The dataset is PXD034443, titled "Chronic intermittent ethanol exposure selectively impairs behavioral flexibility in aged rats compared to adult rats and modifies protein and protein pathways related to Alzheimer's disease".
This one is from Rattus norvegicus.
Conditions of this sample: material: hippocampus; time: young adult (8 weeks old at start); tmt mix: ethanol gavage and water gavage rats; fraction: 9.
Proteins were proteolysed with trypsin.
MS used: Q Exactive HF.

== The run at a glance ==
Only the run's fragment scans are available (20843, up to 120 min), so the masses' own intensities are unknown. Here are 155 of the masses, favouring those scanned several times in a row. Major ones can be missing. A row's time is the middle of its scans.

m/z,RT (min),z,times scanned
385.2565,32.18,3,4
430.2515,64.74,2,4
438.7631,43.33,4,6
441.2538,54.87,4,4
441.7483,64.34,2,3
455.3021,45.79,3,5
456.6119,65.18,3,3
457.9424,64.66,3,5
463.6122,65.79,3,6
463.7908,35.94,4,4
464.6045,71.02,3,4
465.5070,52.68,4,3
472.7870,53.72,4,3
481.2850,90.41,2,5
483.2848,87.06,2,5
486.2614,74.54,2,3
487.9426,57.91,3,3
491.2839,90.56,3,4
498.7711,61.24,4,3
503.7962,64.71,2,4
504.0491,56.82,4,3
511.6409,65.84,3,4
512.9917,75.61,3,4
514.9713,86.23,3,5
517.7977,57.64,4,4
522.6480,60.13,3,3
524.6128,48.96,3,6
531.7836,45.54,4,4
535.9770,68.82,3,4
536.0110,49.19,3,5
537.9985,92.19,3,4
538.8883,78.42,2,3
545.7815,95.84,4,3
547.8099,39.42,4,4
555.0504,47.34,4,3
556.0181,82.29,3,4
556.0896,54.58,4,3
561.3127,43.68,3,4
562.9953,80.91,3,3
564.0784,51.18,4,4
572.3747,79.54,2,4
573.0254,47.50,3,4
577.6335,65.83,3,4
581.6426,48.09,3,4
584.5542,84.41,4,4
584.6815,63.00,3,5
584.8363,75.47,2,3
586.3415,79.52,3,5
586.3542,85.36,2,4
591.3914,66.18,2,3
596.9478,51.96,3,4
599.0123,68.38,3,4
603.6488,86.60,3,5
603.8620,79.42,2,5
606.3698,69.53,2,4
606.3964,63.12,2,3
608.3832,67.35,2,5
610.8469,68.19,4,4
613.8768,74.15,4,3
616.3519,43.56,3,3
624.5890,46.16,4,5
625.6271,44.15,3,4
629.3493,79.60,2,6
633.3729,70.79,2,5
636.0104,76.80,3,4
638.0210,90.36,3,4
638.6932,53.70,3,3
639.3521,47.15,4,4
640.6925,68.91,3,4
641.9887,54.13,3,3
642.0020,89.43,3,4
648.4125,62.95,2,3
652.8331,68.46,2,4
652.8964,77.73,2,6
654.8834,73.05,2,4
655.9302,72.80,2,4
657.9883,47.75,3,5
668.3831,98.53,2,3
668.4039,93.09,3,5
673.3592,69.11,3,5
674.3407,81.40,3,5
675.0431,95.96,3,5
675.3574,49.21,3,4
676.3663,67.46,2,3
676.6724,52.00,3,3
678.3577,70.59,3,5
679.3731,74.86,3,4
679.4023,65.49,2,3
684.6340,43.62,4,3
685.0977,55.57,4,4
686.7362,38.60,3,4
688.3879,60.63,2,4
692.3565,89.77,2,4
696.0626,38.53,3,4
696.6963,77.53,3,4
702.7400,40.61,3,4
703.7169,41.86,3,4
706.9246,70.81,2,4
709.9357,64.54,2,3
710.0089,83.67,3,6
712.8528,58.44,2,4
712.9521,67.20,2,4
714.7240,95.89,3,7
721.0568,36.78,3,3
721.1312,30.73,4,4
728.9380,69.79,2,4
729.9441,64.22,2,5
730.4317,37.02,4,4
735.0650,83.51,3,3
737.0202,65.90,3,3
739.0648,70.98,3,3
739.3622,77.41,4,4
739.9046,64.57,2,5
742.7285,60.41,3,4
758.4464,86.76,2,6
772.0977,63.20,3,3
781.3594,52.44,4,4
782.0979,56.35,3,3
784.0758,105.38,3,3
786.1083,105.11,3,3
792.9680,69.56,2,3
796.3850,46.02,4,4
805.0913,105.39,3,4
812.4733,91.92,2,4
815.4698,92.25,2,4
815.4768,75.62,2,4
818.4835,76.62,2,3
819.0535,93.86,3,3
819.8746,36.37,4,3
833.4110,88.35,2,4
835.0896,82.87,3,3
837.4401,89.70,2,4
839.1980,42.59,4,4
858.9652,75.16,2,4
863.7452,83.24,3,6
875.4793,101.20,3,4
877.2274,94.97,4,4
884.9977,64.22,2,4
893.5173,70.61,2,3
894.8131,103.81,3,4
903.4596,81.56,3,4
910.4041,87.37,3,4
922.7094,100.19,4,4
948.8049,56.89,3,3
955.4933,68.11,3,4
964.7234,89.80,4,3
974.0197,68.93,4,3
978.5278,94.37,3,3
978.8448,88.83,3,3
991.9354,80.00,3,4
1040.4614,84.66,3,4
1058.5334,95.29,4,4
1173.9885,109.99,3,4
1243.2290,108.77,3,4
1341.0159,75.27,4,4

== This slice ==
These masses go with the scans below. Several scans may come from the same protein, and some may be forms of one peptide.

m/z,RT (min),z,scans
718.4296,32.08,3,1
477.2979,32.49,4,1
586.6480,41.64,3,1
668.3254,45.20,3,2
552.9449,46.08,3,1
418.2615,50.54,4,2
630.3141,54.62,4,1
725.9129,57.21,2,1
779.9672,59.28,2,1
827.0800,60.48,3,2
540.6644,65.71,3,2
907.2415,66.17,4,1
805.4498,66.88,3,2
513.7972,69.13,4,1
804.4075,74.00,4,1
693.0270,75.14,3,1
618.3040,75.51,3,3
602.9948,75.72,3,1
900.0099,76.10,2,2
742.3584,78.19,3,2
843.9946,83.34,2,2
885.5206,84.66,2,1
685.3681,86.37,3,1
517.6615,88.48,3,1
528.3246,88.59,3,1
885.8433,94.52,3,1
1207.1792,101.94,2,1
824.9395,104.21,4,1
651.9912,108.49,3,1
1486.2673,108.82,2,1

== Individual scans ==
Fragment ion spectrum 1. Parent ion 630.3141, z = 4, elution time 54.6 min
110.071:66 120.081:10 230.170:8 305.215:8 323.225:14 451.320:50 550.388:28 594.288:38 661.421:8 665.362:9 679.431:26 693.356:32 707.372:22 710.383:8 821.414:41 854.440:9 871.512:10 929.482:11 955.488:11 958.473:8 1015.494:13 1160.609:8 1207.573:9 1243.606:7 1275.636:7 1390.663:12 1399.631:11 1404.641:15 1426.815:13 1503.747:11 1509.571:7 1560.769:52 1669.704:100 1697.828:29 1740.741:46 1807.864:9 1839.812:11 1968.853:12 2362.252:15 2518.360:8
Candidates:
#1 (+304.21)-C(+57.02)EVQHGIDDSSDAVEVK(+304.21) with a sodium ion in place of a proton (+21.982 Da); the site is not settled - 0.90
Labelled peaks: 110.071 [imm. H] | 305.215 [tag ion] | 451.320 [y1] | 550.388 [y2] | 594.288 [b2] | 661.421 [y3-H2O] | 665.362 [a3] | 679.431 [y3] | 693.356 [b3] | 821.414 [b4] | 958.473 [b5] | 1015.494 [b6] | 1243.606 [b8] | 1275.636 [y9] | 1390.663 [y10] | 1503.747 [y11] | 1560.769 [y12] | 1669.704 [b12] | 1697.828 [y13] | 1740.741 [b13] | 1807.864 [y14-H2O] | 1839.812 [b14] | 1968.853 [b15]

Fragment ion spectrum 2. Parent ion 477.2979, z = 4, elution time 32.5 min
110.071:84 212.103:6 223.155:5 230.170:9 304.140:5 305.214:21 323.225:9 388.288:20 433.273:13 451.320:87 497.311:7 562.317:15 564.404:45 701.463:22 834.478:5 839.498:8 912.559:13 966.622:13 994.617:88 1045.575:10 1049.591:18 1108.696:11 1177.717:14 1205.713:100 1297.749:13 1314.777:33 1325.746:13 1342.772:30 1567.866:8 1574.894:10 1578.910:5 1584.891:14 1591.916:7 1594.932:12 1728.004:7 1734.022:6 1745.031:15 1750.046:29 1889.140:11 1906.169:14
Candidates:
#1 (+304.21)-QEK(+304.21)PNHIK(+304.21) - 0.99
Labelled peaks: 110.071 [imm. H] | 212.103 [internal PN] | 305.214 [tag ion] | 433.273 [b1] | 451.320 [y1] | 562.317 [b2] | 564.404 [y2] | 701.463 [y3] | 912.559 [y5] | 966.622 [a3] | 994.617 [b3] | 1177.717 [a5] | 1205.713 [b5] | 1314.777 [a6] | 1325.746 [b6-NH3] | 1342.772 [b6] | 1906.169 [p]

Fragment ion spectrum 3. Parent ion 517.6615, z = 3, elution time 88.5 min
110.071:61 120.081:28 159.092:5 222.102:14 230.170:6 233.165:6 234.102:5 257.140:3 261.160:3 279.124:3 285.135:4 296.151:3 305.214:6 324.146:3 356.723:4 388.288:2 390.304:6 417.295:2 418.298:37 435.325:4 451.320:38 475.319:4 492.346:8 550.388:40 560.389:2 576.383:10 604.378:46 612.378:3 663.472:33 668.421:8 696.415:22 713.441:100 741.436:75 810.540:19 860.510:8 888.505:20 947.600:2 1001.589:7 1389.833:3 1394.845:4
Candidates:
#1 (+304.21)-LWHFLVK(+304.21) - 0.99
Labelled peaks: 110.071 [imm. H] | 120.081 [imm. F] | 159.092 [imm. W] | 233.165 [internal FL-CO] | 257.140 [internal HF-CO] | 261.160 [internal FL] | 285.135 [internal HF] | 296.151 [internal WH-CO] | 305.214 [tag ion] | 324.146 [internal WH] | 390.304 [a1] | 418.298 [b1] | 451.320 [y1] | 550.388 [y2] | 576.383 [a2] | 604.378 [b2] | 663.472 [y3] | 713.441 [a3] | 741.436 [b3] | 810.540 [y4] | 860.510 [a4] | 888.505 [b4] | 947.600 [y5] | 1001.589 [b5]

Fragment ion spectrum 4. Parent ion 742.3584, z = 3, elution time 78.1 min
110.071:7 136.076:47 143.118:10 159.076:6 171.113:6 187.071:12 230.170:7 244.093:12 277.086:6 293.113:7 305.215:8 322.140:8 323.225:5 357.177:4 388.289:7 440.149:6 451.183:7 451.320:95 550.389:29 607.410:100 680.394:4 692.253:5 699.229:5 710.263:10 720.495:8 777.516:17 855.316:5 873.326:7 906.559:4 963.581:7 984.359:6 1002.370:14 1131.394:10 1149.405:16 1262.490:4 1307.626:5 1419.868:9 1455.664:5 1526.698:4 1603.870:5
Candidates:
#1 TGYESGDYEM(+15.99)LGEGLGVK(+304.21) - 0.99
Labelled peaks: 136.076 [imm. Y] | 143.118 [internal LG-CO] | 159.076 [b2] | 171.113 [internal LG] | 187.071 [internal GE] | 244.093 [internal GEG] | 277.086 [internal EM(+15.99)] | 293.113 [internal YE] | 305.215 [tag ion] | 322.140 [b3] | 357.177 [internal LGEG] | 440.149 [internal YEM(+15.99)] | 451.183 [b4] | 451.320 [y1] | 550.389 [y2] | 607.410 [y3] | 692.253 [b7-H2O] | 710.263 [b7] | 720.495 [y4] | 777.516 [y5] | 855.316 [b8-H2O] | 873.326 [b8] | 906.559 [y6] | 963.581 [y7] | 984.359 [b9-H2O] | 1002.370 [b9] | 1131.394 [b10-H2O] | 1149.405 [b10] | 1262.490 [b11]

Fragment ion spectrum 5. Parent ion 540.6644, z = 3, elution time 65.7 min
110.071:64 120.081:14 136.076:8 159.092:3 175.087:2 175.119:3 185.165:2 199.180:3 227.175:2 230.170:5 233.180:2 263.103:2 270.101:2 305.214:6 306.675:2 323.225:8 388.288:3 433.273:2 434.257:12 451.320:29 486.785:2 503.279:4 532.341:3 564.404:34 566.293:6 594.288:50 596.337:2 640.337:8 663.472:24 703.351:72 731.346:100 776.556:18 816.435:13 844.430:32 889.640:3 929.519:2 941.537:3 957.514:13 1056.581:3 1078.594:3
Candidates:
#1 (+304.21)-EC(+57.02)HLLVLK(+304.21) - 0.99
Labelled peaks: 110.071 [imm. H] | 199.180 [internal LL-CO] | 227.175 [internal LL] | 305.214 [tag ion] | 434.257 [b1] | 451.320 [y1] | 564.404 [y2] | 566.293 [a2] | 594.288 [b2] | 663.472 [y3] | 703.351 [a3] | 731.346 [b3] | 776.556 [y4] | 816.435 [a4] | 844.430 [b4] | 889.640 [y5] | 929.519 [a5] | 957.514 [b5] | 1056.581 [b6]

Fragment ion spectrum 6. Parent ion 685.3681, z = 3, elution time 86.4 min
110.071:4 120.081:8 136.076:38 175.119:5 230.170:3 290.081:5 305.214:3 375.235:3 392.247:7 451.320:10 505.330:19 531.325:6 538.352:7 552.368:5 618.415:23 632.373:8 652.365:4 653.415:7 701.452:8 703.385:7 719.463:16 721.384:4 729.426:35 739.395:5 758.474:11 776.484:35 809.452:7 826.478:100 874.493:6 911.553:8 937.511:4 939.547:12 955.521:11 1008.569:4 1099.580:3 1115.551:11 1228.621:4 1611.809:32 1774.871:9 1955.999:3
Candidates: no reliable match

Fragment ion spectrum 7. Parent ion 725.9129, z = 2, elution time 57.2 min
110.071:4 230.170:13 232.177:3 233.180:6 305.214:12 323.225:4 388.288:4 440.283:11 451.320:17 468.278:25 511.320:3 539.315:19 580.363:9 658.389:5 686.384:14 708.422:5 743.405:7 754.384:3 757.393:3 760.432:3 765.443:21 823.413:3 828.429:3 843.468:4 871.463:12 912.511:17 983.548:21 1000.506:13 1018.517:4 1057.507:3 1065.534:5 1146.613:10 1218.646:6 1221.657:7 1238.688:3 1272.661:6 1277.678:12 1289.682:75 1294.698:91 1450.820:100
Candidates:
#1 (+304.21)-YAFGQEK(+304.21) - 0.99
Labelled peaks: 305.214 [tag ion] | 440.283 [a1] | 451.320 [y1] | 468.278 [b1] | 511.320 [a2] | 539.315 [b2] | 580.363 [y2] | 658.389 [a3] | 686.384 [b3] | 708.422 [y3] | 743.405 [b4] | 765.443 [y4] | 843.468 [a5] | 871.463 [b5] | 912.511 [y5] | 983.548 [y6] | 1000.506 [b6] | 1450.820 [p]

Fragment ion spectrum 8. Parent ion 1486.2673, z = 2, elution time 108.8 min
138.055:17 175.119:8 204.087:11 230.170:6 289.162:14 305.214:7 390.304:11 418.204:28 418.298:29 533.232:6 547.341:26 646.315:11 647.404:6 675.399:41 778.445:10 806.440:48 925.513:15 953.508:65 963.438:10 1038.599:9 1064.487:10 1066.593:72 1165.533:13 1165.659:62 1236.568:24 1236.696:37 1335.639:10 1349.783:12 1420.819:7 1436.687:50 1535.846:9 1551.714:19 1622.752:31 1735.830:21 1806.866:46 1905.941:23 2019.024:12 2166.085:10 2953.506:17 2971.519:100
Candidates:
#1 (+304.21)-LEQMFLVALADTVATTSTELDENR - 0.99
Labelled peaks: 175.119 [y1] | 289.162 [y2] | 305.214 [tag ion] | 390.304 [a1] | 418.204 [y3] | 418.298 [b1] | 533.232 [y4] | 547.341 [b2] | 646.315 [y5] | 647.404 [a3] | 675.399 [b3] | 778.445 [a4] | 806.440 [b4] | 925.513 [a5] | 953.508 [b5] | 963.438 [y8] | 1038.599 [a6] | 1064.487 [y9] | 1066.593 [b6] | 1165.533 [y10] | 1165.659 [b7] | 1236.568 [y11] | 1236.696 [b8] | 1335.639 [y12] | 1349.783 [b9] | 1420.819 [b10] | 1436.687 [y13] | 1535.846 [b11] | 1551.714 [y14] | 1622.752 [y15] | 1735.830 [y16] | 1806.866 [y17] | 1905.941 [y18] | 2019.024 [y19] | 2166.085 [y20] | 2971.519 [p]

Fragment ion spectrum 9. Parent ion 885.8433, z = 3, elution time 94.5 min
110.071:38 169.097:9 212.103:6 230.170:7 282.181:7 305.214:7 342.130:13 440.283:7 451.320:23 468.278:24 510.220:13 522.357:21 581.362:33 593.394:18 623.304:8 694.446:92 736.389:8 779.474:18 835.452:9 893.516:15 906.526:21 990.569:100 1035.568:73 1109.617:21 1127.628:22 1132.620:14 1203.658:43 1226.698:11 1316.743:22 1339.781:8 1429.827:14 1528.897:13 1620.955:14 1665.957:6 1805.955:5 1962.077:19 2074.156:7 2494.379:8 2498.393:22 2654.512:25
Candidates:
#1 (+304.21)-YILPDEPAIIVHPNWAAK(+304.21) - 0.99
Labelled peaks: 110.071 [imm. H] | 169.097 [internal PA] | 212.103 [internal PN] | 282.181 [internal PAI] | 305.214 [tag ion] | 342.130 [internal PDE] | 440.283 [a1] | 451.320 [y1] | 468.278 [b1] | 510.220 [internal PDEPA] | 522.357 [y2] | 581.362 [b2] | 593.394 [y3] | 623.304 [internal PDEPAI] | 694.446 [b3] | 779.474 [y4] | 893.516 [y5] | 906.526 [b5] | 990.569 [y6] | 1035.568 [b6] | 1127.628 [y7] | 1132.620 [b7] | 1203.658 [b8] | 1226.698 [y8] | 1316.743 [b9] | 1339.781 [y9] | 1429.827 [b10] | 1528.897 [b11] | 1620.955 [y12] | 1665.957 [b12] | 1962.077 [y15]

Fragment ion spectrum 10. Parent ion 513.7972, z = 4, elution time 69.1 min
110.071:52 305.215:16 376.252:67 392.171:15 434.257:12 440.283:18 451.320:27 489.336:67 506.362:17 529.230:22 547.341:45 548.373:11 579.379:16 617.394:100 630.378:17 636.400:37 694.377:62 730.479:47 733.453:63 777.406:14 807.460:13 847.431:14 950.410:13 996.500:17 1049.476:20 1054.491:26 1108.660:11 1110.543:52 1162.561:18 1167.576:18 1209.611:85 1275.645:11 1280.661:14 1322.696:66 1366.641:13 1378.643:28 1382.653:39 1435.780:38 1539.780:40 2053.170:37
Candidates:
#1 (+304.21)-AIQC(+57.02)GRHVDIFK(+304.21) - 0.90
Labelled peaks: 110.071 [imm. H] | 305.215 [tag ion] | 376.252 [b1] | 451.320 [y1] | 489.336 [b2] | 617.394 [b3] | 1435.780 [y9]
Likely interfering peptide: (+304.21)-ELM(+15.99)IPGGAK(+304.21) (3+, m/z 513.97): 547.341 [b2] | 579.379 [y3] | 636.400 [y4] | 694.377 [b3] | 733.453 [y5] | 807.460 [b4]

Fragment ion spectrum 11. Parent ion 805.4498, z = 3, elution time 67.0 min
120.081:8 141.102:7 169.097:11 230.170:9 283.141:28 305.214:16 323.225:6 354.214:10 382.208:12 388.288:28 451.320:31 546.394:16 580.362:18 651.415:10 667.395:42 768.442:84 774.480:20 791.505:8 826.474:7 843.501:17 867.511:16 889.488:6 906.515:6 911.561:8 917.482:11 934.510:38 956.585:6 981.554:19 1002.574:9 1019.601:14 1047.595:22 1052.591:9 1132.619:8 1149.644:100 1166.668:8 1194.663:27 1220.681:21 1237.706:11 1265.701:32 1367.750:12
Candidates:
#1 K(+304.21)LGGNC(+57.02)IFAPANVTSEK(+304.21) - 0.95
Labelled peaks: 120.081 [imm. F] | 141.102 [internal AP-CO] | 169.097 [internal AP] | 283.141 [internal PAN] | 305.214 [tag ion] | 382.208 [internal PANV] | 451.320 [y1] | 546.394 [b2] | 580.362 [y2] | 667.395 [y3] | 768.442 [y4] | 774.480 [b5] | 867.511 [y5] | 906.515 [a6] | 917.482 [b6-NH3] | 934.510 [b6] | 981.554 [y6] | 1019.601 [a7] | 1047.595 [b7] | 1052.591 [y7] | 1132.619 [y8-NH3] | 1149.644 [y8] | 1166.668 [a8] | 1194.663 [b8] | 1220.681 [y9] | 1237.706 [a9] | 1265.701 [b9] | 1367.750 [y10]

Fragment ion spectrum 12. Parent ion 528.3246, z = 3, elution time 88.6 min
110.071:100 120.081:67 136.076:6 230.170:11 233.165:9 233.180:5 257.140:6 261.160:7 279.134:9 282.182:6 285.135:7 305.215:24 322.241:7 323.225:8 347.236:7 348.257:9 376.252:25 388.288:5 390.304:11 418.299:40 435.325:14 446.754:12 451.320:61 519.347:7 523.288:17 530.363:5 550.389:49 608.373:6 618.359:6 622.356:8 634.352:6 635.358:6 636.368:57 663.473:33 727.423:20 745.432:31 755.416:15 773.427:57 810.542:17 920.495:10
Against scan 3, the neutral mass is about 31.99 Da heavier. The peaks in common include that scan's b1, y1, y2, y3 and y4. Moved by the same mass: that scan's b2 to 636.368, b3 to 773.427, b4 to 920.495.
Candidates:
#1 (+304.21)-LW(+31.99)HFLVK(+304.21) - 0.90
Labelled peaks: 110.071 [imm. H] | 120.081 [imm. F] | 233.165 [internal FL-CO] | 257.140 [internal HF-CO] | 261.160 [internal FL] | 285.135 [internal HF] | 305.215 [tag ion] | 390.304 [a1] | 418.299 [b1] | 451.320 [y1] | 550.389 [y2] | 608.373 [a2] | 618.359 [b2-H2O] | 636.368 [b2] | 663.473 [y3] | 745.432 [a3] | 755.416 [b3-H2O] | 773.427 [b3] | 810.542 [y4] | 920.495 [b4]

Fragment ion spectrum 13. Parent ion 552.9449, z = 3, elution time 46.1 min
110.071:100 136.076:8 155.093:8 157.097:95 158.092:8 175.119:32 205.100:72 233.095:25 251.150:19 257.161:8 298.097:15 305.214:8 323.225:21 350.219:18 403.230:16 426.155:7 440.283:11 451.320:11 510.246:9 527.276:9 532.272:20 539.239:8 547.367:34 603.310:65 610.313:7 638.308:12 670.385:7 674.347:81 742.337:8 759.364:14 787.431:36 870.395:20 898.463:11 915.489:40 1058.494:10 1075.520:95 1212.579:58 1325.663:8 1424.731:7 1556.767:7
Candidates:
#1 TMVLHC(+57.02)QLAAEEVR - 0.99
Labelled peaks: 110.071 [imm. H] | 158.092 [y1-NH3] | 175.119 [y1] | 205.100 [a2] | 233.095 [b2] | 251.150 [internal LH] | 257.161 [y2-NH3] | 298.097 [internal HC(+57.02)] | 350.219 [internal VLH] | 403.230 [y3] | 426.155 [internal HC(+57.02)Q] | 510.246 [internal VLHC(+57.02)] | 532.272 [y4] | 539.239 [internal LHC(+57.02)Q] | 603.310 [y5] | 674.347 [y6] | 742.337 [b6] | 787.431 [y7] | 870.395 [b7] | 898.463 [y8-NH3] | 915.489 [y8] | 1058.494 [y9-NH3] | 1075.520 [y9] | 1212.579 [y10] | 1325.663 [y11] | 1424.731 [y12]

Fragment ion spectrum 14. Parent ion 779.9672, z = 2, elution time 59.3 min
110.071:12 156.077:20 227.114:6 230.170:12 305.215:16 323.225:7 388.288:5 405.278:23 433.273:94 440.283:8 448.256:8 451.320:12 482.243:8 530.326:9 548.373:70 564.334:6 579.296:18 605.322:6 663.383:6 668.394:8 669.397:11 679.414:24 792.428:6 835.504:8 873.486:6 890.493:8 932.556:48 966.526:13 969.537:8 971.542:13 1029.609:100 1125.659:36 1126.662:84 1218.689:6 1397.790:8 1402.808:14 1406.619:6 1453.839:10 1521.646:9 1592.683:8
Candidates:
#1 (+304.21)-QPPPGVMPK(+304.21) - 0.99
Labelled peaks: 305.215 [tag ion] | 405.278 [a1] | 433.273 [b1] | 448.256 [internal PPPGV] | 451.320 [y1] | 482.243 [internal PPGVM] | 530.326 [b2] | 548.373 [y2] | 579.296 [internal PPPGVM] | 679.414 [y3] | 835.504 [y5] | 932.556 [y6] | 1029.609 [y7] | 1126.662 [y8]

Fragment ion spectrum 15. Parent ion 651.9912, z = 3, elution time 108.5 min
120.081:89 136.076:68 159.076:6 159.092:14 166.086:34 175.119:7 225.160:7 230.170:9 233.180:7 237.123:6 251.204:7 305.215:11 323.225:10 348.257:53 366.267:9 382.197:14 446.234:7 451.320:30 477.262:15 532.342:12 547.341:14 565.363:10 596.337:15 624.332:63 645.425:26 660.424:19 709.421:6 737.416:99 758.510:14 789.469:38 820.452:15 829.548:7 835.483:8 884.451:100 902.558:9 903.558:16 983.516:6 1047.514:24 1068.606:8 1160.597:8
Candidates:
#1 (+304.21)-DGFLM(+15.99)YLLSADGNAF - 0.99
Labelled peaks: 120.081 [imm. F] | 136.076 [imm. Y] | 159.076 [internal SA] | 166.086 [y1] | 237.123 [y2] | 305.215 [tag ion] | 477.262 [b2] | 596.337 [a3] | 624.332 [b3] | 709.421 [a4] | 737.416 [b4] | 820.452 [b5-CH4SO] | 884.451 [b5] | 983.516 [b6-CH4SO] | 1047.514 [b6] | 1160.597 [b7]

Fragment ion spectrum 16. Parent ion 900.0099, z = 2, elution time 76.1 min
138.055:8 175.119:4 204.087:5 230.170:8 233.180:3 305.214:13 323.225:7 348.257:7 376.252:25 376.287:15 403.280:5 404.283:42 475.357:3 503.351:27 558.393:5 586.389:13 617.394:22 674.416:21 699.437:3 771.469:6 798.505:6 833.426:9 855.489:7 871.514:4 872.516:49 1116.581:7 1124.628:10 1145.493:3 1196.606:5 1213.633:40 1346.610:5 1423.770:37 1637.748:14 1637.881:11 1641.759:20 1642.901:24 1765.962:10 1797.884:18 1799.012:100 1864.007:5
Candidates:
#1 (+304.21)-APLPPSVPSQFQAR - 0.90
Labelled peaks: 175.119 [y1] | 305.214 [tag ion] | 348.257 [a1] | 376.252 [b1] | 558.393 [a3] | 586.389 [b3] | 833.426 [y7] | 1116.581 [y10] | 1196.606 [y11-NH3] | 1213.633 [y11] | 1423.770 [y13] | 1799.012 [p]

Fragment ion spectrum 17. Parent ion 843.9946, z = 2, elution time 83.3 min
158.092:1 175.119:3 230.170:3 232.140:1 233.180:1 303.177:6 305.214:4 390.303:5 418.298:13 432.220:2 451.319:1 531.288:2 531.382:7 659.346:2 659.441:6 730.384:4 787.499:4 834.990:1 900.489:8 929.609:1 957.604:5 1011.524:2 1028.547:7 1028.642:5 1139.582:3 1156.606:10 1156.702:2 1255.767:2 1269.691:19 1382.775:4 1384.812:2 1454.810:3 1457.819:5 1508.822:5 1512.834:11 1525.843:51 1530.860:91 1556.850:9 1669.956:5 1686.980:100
Candidates:
#1 (+304.21)-LLQQGLAQVEAGR - 0.99
Labelled peaks: 158.092 [y1-NH3] | 175.119 [y1] | 232.140 [y2] | 303.177 [y3] | 305.214 [tag ion] | 390.303 [a1] | 418.298 [b1] | 432.220 [y4] | 531.288 [y5] | 531.382 [b2] | 659.346 [y6] | 659.441 [b3] | 730.384 [y7] | 787.499 [b4] | 834.990 [p-H2O^2] | 900.489 [y9] | 929.609 [a6] | 957.604 [b6] | 1011.524 [y10-NH3] | 1028.547 [y10] | 1028.642 [b7] | 1139.582 [y11-NH3] | 1156.606 [y11] | 1156.702 [b8] | 1255.767 [b9] | 1269.691 [y12] | 1384.812 [b10] | 1686.980 [p]

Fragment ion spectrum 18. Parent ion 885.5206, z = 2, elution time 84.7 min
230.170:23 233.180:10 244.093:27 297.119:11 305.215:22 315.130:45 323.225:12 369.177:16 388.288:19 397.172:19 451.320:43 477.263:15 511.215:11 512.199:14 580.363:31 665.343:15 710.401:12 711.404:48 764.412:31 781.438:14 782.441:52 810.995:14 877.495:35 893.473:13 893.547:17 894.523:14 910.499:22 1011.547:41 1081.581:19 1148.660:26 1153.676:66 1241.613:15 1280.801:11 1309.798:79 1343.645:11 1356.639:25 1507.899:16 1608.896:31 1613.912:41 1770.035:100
Candidates:
#1 (+304.21)-GDTSVLK(+304.21)PTLM - 0.99
Labelled peaks: 305.215 [tag ion] | 477.263 [b2] | 665.343 [b4] | 764.412 [b5] | 810.995 [b10^2] | 877.495 [b6] | 893.547 [y5] | 1309.798 [b7] | 1507.899 [b9] | 1770.035 [p]

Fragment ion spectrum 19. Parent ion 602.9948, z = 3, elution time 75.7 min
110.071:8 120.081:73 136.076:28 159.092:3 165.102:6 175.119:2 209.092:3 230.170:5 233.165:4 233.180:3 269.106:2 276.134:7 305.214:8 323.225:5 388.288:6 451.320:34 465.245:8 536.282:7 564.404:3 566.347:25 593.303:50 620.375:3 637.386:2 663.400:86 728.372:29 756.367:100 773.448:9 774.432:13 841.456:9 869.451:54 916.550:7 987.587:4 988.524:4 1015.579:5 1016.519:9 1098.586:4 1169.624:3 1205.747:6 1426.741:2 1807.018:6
Candidates:
#1 (+304.21)-C(+57.02)AGYLFQPDK(+304.21) - 0.99
Labelled peaks: 120.081 [imm. F] | 136.076 [imm. Y] | 276.134 [internal FQ] | 305.214 [tag ion] | 451.320 [y1] | 465.245 [b1] | 536.282 [b2] | 566.347 [y2] | 593.303 [b3] | 663.400 [y3] | 728.372 [a4] | 756.367 [b4] | 773.448 [y4-H2O] | 774.432 [y4-NH3] | 841.456 [a5] | 869.451 [b5] | 988.524 [a6] | 1016.519 [b6]

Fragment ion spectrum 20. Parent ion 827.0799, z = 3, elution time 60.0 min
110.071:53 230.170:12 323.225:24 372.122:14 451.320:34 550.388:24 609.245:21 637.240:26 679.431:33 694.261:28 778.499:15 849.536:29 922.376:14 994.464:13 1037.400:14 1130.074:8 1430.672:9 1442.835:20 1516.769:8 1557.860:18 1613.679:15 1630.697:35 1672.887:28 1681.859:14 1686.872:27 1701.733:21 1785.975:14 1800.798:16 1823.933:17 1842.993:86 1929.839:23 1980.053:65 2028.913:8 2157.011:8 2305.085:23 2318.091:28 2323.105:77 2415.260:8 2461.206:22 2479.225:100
Candidates:
#1 (+304.21)-C(+57.02)EVQ(-17.03)HGIDDSSDAVEVK(+304.21) - 0.35
Labelled peaks: 110.071 [imm. H] | 451.320 [y1] | 550.388 [y2] | 679.431 [y3] | 778.499 [y4] | 849.536 [y5] | 1613.679 [b12-NH3] | 1630.697 [b12] | 1701.733 [b13] | 1800.798 [b14] | 1929.839 [b15] | 2028.913 [b16] | 2479.225 [p]

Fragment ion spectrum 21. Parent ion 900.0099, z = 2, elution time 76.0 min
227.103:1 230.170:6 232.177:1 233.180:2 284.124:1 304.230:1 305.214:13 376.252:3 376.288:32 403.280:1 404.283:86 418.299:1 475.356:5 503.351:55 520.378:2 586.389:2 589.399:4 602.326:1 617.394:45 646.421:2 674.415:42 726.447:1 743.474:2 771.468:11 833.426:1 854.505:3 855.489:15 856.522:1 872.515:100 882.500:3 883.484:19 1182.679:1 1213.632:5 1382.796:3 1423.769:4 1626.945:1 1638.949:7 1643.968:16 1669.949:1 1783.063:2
The same precursor as scan 16 and at about the same time. Recurring here: that scan's b1, b3, y7, y11 and y13.
Candidates:
#1 (+304.21)-APLPPSVPSQFQAR - 0.60
Labelled peaks: 305.214 [tag ion] | 376.252 [b1] | 586.389 [b3] | 833.426 [y7] | 1213.632 [y11] | 1423.769 [y13]

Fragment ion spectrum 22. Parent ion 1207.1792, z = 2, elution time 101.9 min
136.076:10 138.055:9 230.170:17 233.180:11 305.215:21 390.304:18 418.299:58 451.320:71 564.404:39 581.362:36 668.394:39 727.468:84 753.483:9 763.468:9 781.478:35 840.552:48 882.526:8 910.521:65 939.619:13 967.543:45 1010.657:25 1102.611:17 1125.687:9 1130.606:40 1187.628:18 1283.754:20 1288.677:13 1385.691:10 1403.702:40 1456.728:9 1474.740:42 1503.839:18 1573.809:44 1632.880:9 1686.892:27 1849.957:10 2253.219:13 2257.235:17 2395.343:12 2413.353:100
Candidates:
#1 (+304.21)-LYSLEGYGTDAVIYIK(+304.21) - 0.99
Labelled peaks: 136.076 [imm. Y] | 305.215 [tag ion] | 390.304 [a1] | 418.299 [b1] | 451.320 [y1] | 564.404 [y2] | 581.362 [b2] | 668.394 [b3] | 727.468 [y3] | 753.483 [a4] | 763.468 [b4-H2O] | 781.478 [b4] | 840.552 [y4] | 882.526 [a5] | 910.521 [b5] | 939.619 [y5] | 967.543 [b6] | 1010.657 [y6] | 1102.611 [a7] | 1125.687 [y7] | 1130.606 [b7] | 1187.628 [b8] | 1283.754 [y9] | 1288.677 [b9] | 1385.691 [b10-H2O] | 1403.702 [b10] | 1456.728 [b11-H2O] | 1474.740 [b11] | 1503.839 [y11] | 1573.809 [b12] | 1632.880 [y12] | 1686.892 [b13] | 1849.957 [b14] | 2413.353 [p]

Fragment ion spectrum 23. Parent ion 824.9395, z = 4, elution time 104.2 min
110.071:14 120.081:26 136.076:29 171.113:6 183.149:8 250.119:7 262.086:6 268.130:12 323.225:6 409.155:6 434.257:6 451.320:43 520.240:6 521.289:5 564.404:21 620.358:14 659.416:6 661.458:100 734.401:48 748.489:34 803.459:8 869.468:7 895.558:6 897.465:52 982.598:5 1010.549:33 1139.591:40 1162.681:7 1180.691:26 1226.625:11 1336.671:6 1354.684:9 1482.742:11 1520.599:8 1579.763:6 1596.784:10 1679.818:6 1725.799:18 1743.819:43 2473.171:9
Candidates:
#1 (+304.21)-ESVNYLESQQNM(+15.99)FLIPTSFSPLK(+304.21) - 0.99
Labelled peaks: 120.081 [imm. F] | 136.076 [imm. Y] | 262.086 [internal NM(+15.99)] | 409.155 [internal NM(+15.99)F] | 434.257 [b1] | 451.320 [y1] | 520.240 [internal NYLE] | 521.289 [b2] | 564.404 [y2] | 620.358 [b3] | 661.458 [y3] | 734.401 [b4] | 748.489 [y4] | 869.468 [a5] | 895.558 [y5] | 897.465 [b5] | 982.598 [y6] | 1010.549 [b6] | 1139.591 [b7] | 1162.681 [y8-H2O] | 1180.691 [y8] | 1226.625 [b8] | 1336.671 [b9-H2O] | 1354.684 [b9] | 1482.742 [b10] | 1579.763 [b11-NH3] | 1596.784 [b11] | 1679.818 [b12-CH4SO] | 1725.799 [b12-H2O] | 1743.819 [b12]

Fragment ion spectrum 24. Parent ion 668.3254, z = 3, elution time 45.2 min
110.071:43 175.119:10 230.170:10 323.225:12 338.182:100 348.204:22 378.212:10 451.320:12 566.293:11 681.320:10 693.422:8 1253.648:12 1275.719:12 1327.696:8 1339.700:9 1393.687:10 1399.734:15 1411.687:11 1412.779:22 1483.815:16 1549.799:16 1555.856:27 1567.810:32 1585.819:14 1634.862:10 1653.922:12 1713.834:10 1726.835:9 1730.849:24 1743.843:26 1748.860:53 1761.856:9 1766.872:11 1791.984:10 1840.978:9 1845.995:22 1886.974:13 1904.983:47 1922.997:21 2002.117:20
Candidates:
#1 (+304.21)-ESK(+304.21)SS(+79.97)DDIDYR - 0.35
#2 (+304.21)-ESK(+304.21)S(+79.97)SDDIDYR - 0.20
#3 (+304.21)-ES(+79.97)K(+304.21)SSDDIDYR - 0.20
Same sequence; the site is what is uncertain.
Labelled peaks for the leading candidate: 175.119 [y1] | 338.182 [y2] | 566.293 [y4] | 681.320 [y5] | 1339.700 [b7-H3PO4] | 1567.810 [b9-H3PO4] | 1730.849 [b10-H3PO4]

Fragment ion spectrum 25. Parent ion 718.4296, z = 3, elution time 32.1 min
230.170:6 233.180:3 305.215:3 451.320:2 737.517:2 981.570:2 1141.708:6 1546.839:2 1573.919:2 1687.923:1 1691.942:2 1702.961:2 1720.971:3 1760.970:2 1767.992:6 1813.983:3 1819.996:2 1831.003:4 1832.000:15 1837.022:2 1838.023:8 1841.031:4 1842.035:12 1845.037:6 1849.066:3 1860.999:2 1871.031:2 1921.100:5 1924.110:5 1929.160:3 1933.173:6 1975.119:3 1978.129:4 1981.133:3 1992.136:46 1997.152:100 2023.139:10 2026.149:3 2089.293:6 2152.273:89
Candidates:
#1 (+304.21)-K(+304.21)C(+57.02)DK(+304.21)EEK(+304.21) - 0.90
Labelled peaks: 305.215 [tag ion] | 451.320 [y1] | 737.517 [b1] | 1141.708 [y4] | 1573.919 [b5] | 1702.961 [b6]

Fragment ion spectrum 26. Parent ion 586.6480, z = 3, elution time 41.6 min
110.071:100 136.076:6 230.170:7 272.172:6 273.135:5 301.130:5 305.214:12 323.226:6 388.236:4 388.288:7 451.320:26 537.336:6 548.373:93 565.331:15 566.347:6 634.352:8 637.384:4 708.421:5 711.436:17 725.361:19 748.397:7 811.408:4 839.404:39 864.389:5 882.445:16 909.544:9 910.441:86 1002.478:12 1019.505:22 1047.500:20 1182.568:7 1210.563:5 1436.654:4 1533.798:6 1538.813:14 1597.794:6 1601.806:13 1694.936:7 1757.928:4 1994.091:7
Candidates:
#1 (+304.21)-PYC(+57.02)NAHYPK(+304.21) - 0.99
Labelled peaks: 110.071 [imm. H] | 136.076 [imm. Y] | 273.135 [internal HY-CO] | 301.130 [internal HY] | 305.214 [tag ion] | 451.320 [y1] | 537.336 [a2] | 548.373 [y2] | 565.331 [b2] | 711.436 [y3] | 725.361 [b3] | 811.408 [a4] | 839.404 [b4] | 882.445 [a5] | 910.441 [b5] | 1019.505 [a6] | 1047.500 [b6] | 1182.568 [a7] | 1210.563 [b7] | 1757.928 [p]

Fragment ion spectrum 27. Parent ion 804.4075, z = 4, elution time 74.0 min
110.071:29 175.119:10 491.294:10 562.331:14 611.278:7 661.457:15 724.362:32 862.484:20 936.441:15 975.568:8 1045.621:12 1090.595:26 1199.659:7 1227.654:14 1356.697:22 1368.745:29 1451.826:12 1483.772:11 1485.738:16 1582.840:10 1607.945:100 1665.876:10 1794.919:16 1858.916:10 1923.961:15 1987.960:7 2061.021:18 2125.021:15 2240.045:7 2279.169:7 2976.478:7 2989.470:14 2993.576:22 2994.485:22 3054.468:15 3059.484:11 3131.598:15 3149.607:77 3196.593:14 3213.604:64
Candidates:
#1 (+304.21)-VESELLDHEEM(+15.99)VDK(+304.21)PDIGSYER - 0.99
Labelled peaks: 110.071 [imm. H] | 175.119 [y1] | 611.278 [y5] | 724.362 [y6] | 862.484 [b5] | 936.441 [y8] | 975.568 [b6] | 1090.595 [b7] | 1199.659 [a8] | 1227.654 [b8] | 1356.697 [b9] | 1368.745 [y9] | 1483.772 [y10] | 1485.738 [b10] | 1582.840 [y11] | 1665.876 [y12-CH4SO] | 1794.919 [y13-CH4SO] | 1858.916 [y13] | 1923.961 [y14-CH4SO] | 1987.960 [y14] | 2061.021 [y15-CH4SO] | 2125.021 [y15] | 2240.045 [y16] | 2279.169 [b14] | 2976.478 [b21-CH4SO]

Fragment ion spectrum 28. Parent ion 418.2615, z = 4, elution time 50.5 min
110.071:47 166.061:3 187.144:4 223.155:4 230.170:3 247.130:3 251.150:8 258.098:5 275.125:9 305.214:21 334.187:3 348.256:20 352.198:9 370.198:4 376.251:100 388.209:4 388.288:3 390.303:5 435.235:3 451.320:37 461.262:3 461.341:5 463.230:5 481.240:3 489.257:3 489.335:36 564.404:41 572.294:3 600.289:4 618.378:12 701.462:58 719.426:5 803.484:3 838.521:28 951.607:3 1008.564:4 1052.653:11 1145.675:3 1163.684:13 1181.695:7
Candidates:
#1 (+304.21)-ALETIHHLK(+304.21) - 0.99
Labelled peaks: 110.071 [imm. H] | 223.155 [internal IH-CO] | 247.130 [internal HH-CO] | 251.150 [internal IH] | 275.125 [internal HH] | 305.214 [tag ion] | 334.187 [internal TIH-H2O] | 348.256 [a1] | 352.198 [internal TIH] | 376.251 [b1] | 388.209 [internal IHH] | 451.320 [y1] | 461.341 [a2] | 481.240 [internal ETIH] | 489.257 [internal TIHH] | 489.335 [b2] | 564.404 [y2] | 618.378 [b3] | 701.462 [y3] | 719.426 [b4] | 838.521 [y4] | 951.607 [y5] | 1052.653 [y6] | 1163.684 [y7-H2O] | 1181.695 [y7]

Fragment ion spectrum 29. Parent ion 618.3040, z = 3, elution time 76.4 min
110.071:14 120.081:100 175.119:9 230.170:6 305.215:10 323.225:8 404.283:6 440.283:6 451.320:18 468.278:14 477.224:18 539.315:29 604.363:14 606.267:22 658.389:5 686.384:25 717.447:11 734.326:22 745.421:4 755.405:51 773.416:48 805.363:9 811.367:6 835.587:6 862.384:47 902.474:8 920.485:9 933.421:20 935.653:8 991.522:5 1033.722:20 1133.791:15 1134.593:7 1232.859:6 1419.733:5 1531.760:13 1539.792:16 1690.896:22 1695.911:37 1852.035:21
Candidates:
#1 (+304.21)-YAFSFAGAQEAC(+57.02)AR - 0.99
Labelled peaks: 120.081 [imm. F] | 175.119 [y1] | 305.215 [tag ion] | 440.283 [a1] | 468.278 [b1] | 477.224 [y4] | 539.315 [b2] | 606.267 [y5] | 658.389 [a3] | 686.384 [b3] | 734.326 [y6] | 745.421 [a4] | 755.405 [b4-H2O] | 773.416 [b4] | 805.363 [y7] | 862.384 [y8] | 902.474 [b5-H2O] | 920.485 [b5] | 933.421 [y9] | 991.522 [b6]

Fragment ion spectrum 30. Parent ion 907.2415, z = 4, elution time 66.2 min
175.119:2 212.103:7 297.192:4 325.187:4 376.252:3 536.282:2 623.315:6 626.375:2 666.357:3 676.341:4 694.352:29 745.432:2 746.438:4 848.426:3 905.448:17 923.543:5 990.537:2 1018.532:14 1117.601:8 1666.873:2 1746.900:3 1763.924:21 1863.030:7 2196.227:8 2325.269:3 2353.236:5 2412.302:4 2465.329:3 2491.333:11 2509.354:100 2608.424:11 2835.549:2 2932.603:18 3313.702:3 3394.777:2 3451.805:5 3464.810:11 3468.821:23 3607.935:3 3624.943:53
Candidates:
#1 (+304.21)-AC(+57.02)SAPGGLVPSEK(+304.21)PPTMSQAQPSIPRPTR - 0.99
Labelled peaks: 175.119 [y1] | 212.103 [internal PGG] | 325.187 [internal PGGL] | 376.252 [b1] | 536.282 [b2] | 623.315 [b3] | 626.375 [y5] | 666.357 [a4] | 676.341 [b4-H2O] | 694.352 [b4] | 746.438 [internal PSEK(+304.21)] | 848.426 [b6] | 905.448 [b7] | 923.543 [y8] | 990.537 [a8] | 1018.532 [b8] | 1117.601 [b9] | 1666.873 [y15] | 1746.900 [y16-NH3] | 1763.924 [y16] | 1863.030 [b13] | 2196.227 [y17] | 2325.269 [y18] | 2412.302 [y19] | 2491.333 [y20-H2O] | 2509.354 [y20] | 2608.424 [y21] | 2835.549 [y24] | 2932.603 [y25]

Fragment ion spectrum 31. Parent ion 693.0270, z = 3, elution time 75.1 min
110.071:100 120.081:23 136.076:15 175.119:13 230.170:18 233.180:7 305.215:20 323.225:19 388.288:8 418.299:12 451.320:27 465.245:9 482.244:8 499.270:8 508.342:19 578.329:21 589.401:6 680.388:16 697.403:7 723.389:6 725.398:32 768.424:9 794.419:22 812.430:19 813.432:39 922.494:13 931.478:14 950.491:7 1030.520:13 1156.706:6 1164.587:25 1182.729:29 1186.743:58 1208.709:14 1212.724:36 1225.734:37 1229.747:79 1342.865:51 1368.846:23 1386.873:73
Candidates:
#1 (+304.21)-C(+57.02)LFSHVDFSGDGK(+304.21) - 0.99
Labelled peaks: 110.071 [imm. H] | 120.081 [imm. F] | 305.215 [tag ion] | 451.320 [y1] | 465.245 [b1] | 508.342 [y2] | 578.329 [b2] | 680.388 [y4] | 697.403 [a3] | 725.398 [b3] | 794.419 [b4-H2O] | 812.430 [b4] | 931.478 [b5-H2O]

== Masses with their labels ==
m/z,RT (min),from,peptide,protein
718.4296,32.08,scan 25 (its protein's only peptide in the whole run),(+304.21)-K(+304.21)C(+57.02)DK(+304.21)EEK(+304.21),Chmp1b (rests on one peptide)
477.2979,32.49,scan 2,(+304.21)-QEK(+304.21)PNHIK(+304.21),Acsl3
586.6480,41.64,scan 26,(+304.21)-PYC(+57.02)NAHYPK(+304.21),Lasp1
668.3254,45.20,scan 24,(+304.21)-ESK(+304.21)SS(+79.97)DDIDYR (only a guess),"Dmxl2, if the peptide is right"
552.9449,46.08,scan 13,TMVLHC(+57.02)QLAAEEVR,C2cd2l
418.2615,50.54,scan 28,(+304.21)-ALETIHHLK(+304.21),Dmxl2
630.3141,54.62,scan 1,"(+304.21)-C(+57.02)EVQHGIDDSSDAVEVK(+304.21), carrying a sodium ion in place of a proton (+21.982 Da) at an undetermined site",Bcan
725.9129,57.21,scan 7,(+304.21)-YAFGQEK(+304.21),Ndufa2
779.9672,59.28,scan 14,(+304.21)-QPPPGVMPK(+304.21),Cnot1
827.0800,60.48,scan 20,(+304.21)-C(+57.02)EVQ(-17.03)HGIDDSSDAVEVK(+304.21) (only a guess),"Bcan, if the peptide is right"
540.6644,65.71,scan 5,(+304.21)-EC(+57.02)HLLVLK(+304.21),Cnot1
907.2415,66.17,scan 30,(+304.21)-AC(+57.02)SAPGGLVPSEK(+304.21)PPTMSQAQPSIPRPTR,C2cd2l
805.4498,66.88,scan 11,K(+304.21)LGGNC(+57.02)IFAPANVTSEK(+304.21),Hsd17b10
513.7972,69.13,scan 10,(+304.21)-AIQC(+57.02)GRHVDIFK(+304.21),Gad1
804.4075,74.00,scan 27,(+304.21)-VESELLDHEEM(+15.99)VDK(+304.21)PDIGSYER,Dmxl2
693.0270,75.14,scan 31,(+304.21)-C(+57.02)LFSHVDFSGDGK(+304.21),Cnot1
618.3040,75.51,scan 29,(+304.21)-YAFSFAGAQEAC(+57.02)AR,Bcan
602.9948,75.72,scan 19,(+304.21)-C(+57.02)AGYLFQPDK(+304.21),Gad1
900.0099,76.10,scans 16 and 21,(+304.21)-APLPPSVPSQFQAR,Vgf
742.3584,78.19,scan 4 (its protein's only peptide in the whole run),TGYESGDYEM(+15.99)LGEGLGVK(+304.21),Dctn2 (rests on one peptide)
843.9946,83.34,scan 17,(+304.21)-LLQQGLAQVEAGR,Vgf
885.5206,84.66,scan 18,(+304.21)-GDTSVLK(+304.21)PTLM,Acsl3
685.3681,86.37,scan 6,unknown,-
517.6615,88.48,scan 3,(+304.21)-LWHFLVK(+304.21),Dmxl2
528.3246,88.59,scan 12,(+304.21)-LW(+31.99)HFLVK(+304.21),Dmxl2
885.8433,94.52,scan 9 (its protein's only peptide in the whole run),(+304.21)-YILPDEPAIIVHPNWAAK(+304.21),Ccar1 (rests on one peptide)
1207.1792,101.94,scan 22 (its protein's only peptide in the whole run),(+304.21)-LYSLEGYGTDAVIYIK(+304.21),Pdk1 (rests on one peptide)
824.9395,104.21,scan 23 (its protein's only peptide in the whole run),(+304.21)-ESVNYLESQQNM(+15.99)FLIPTSFSPLK(+304.21),Nipsnap3b (rests on one peptide)
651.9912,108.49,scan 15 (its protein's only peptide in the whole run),(+304.21)-DGFLM(+15.99)YLLSADGNAF,Plcd1 (rests on one peptide)
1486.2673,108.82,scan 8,(+304.21)-LEQMFLVALADTVATTSTELDENR,Dmxl2

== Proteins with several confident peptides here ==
- Scans 1 and 29: 2 peptides of Brevican core protein (Bcan, P55068). These scans cover residues 136-152 and 167-180 of its 883 residues. Scan 20 may belong here too.
- Scans 2 and 18: 2 peptides of Fatty acid CoA ligase Acsl3 (Acsl3, Q63151). These scans cover residues 49-56 and 370-380 of its 720 residues.
- Scans 3, 8, 12, 27 and 28: 4 peptides of Dmx-like 2 (Dmxl2, F1M3W5). These scans cover residues 308-316, 1530-1553, 2102-2123 and 2613-2619 of its 3056 residues. Scan 24 may belong here too.
- Scans 5, 14 and 31: 3 peptides of CCR4-NOT transcription complex, subunit 1 (Cnot1, G3V7M0). These scans cover residues 50-62, 686-694 and 1686-1693 of its 2376 residues.
- Scans 10 and 19: 2 peptides of Glutamate decarboxylase 1 (Gad1, P18088). These scans cover residues 430-439 and 451-462 of its 593 residues.
- Scans 13 and 30: 2 peptides of C2CD2-like (C2cd2l, F7EUW3). These scans cover residues 149-162 and 259-287 of its 708 residues.
- Scans 16 and 17: 2 peptides of Neurosecretory protein VGF (Vgf, P20156). These scans cover residues 224-237 and 299-311 of its 617 residues. Scan 21 may belong here too.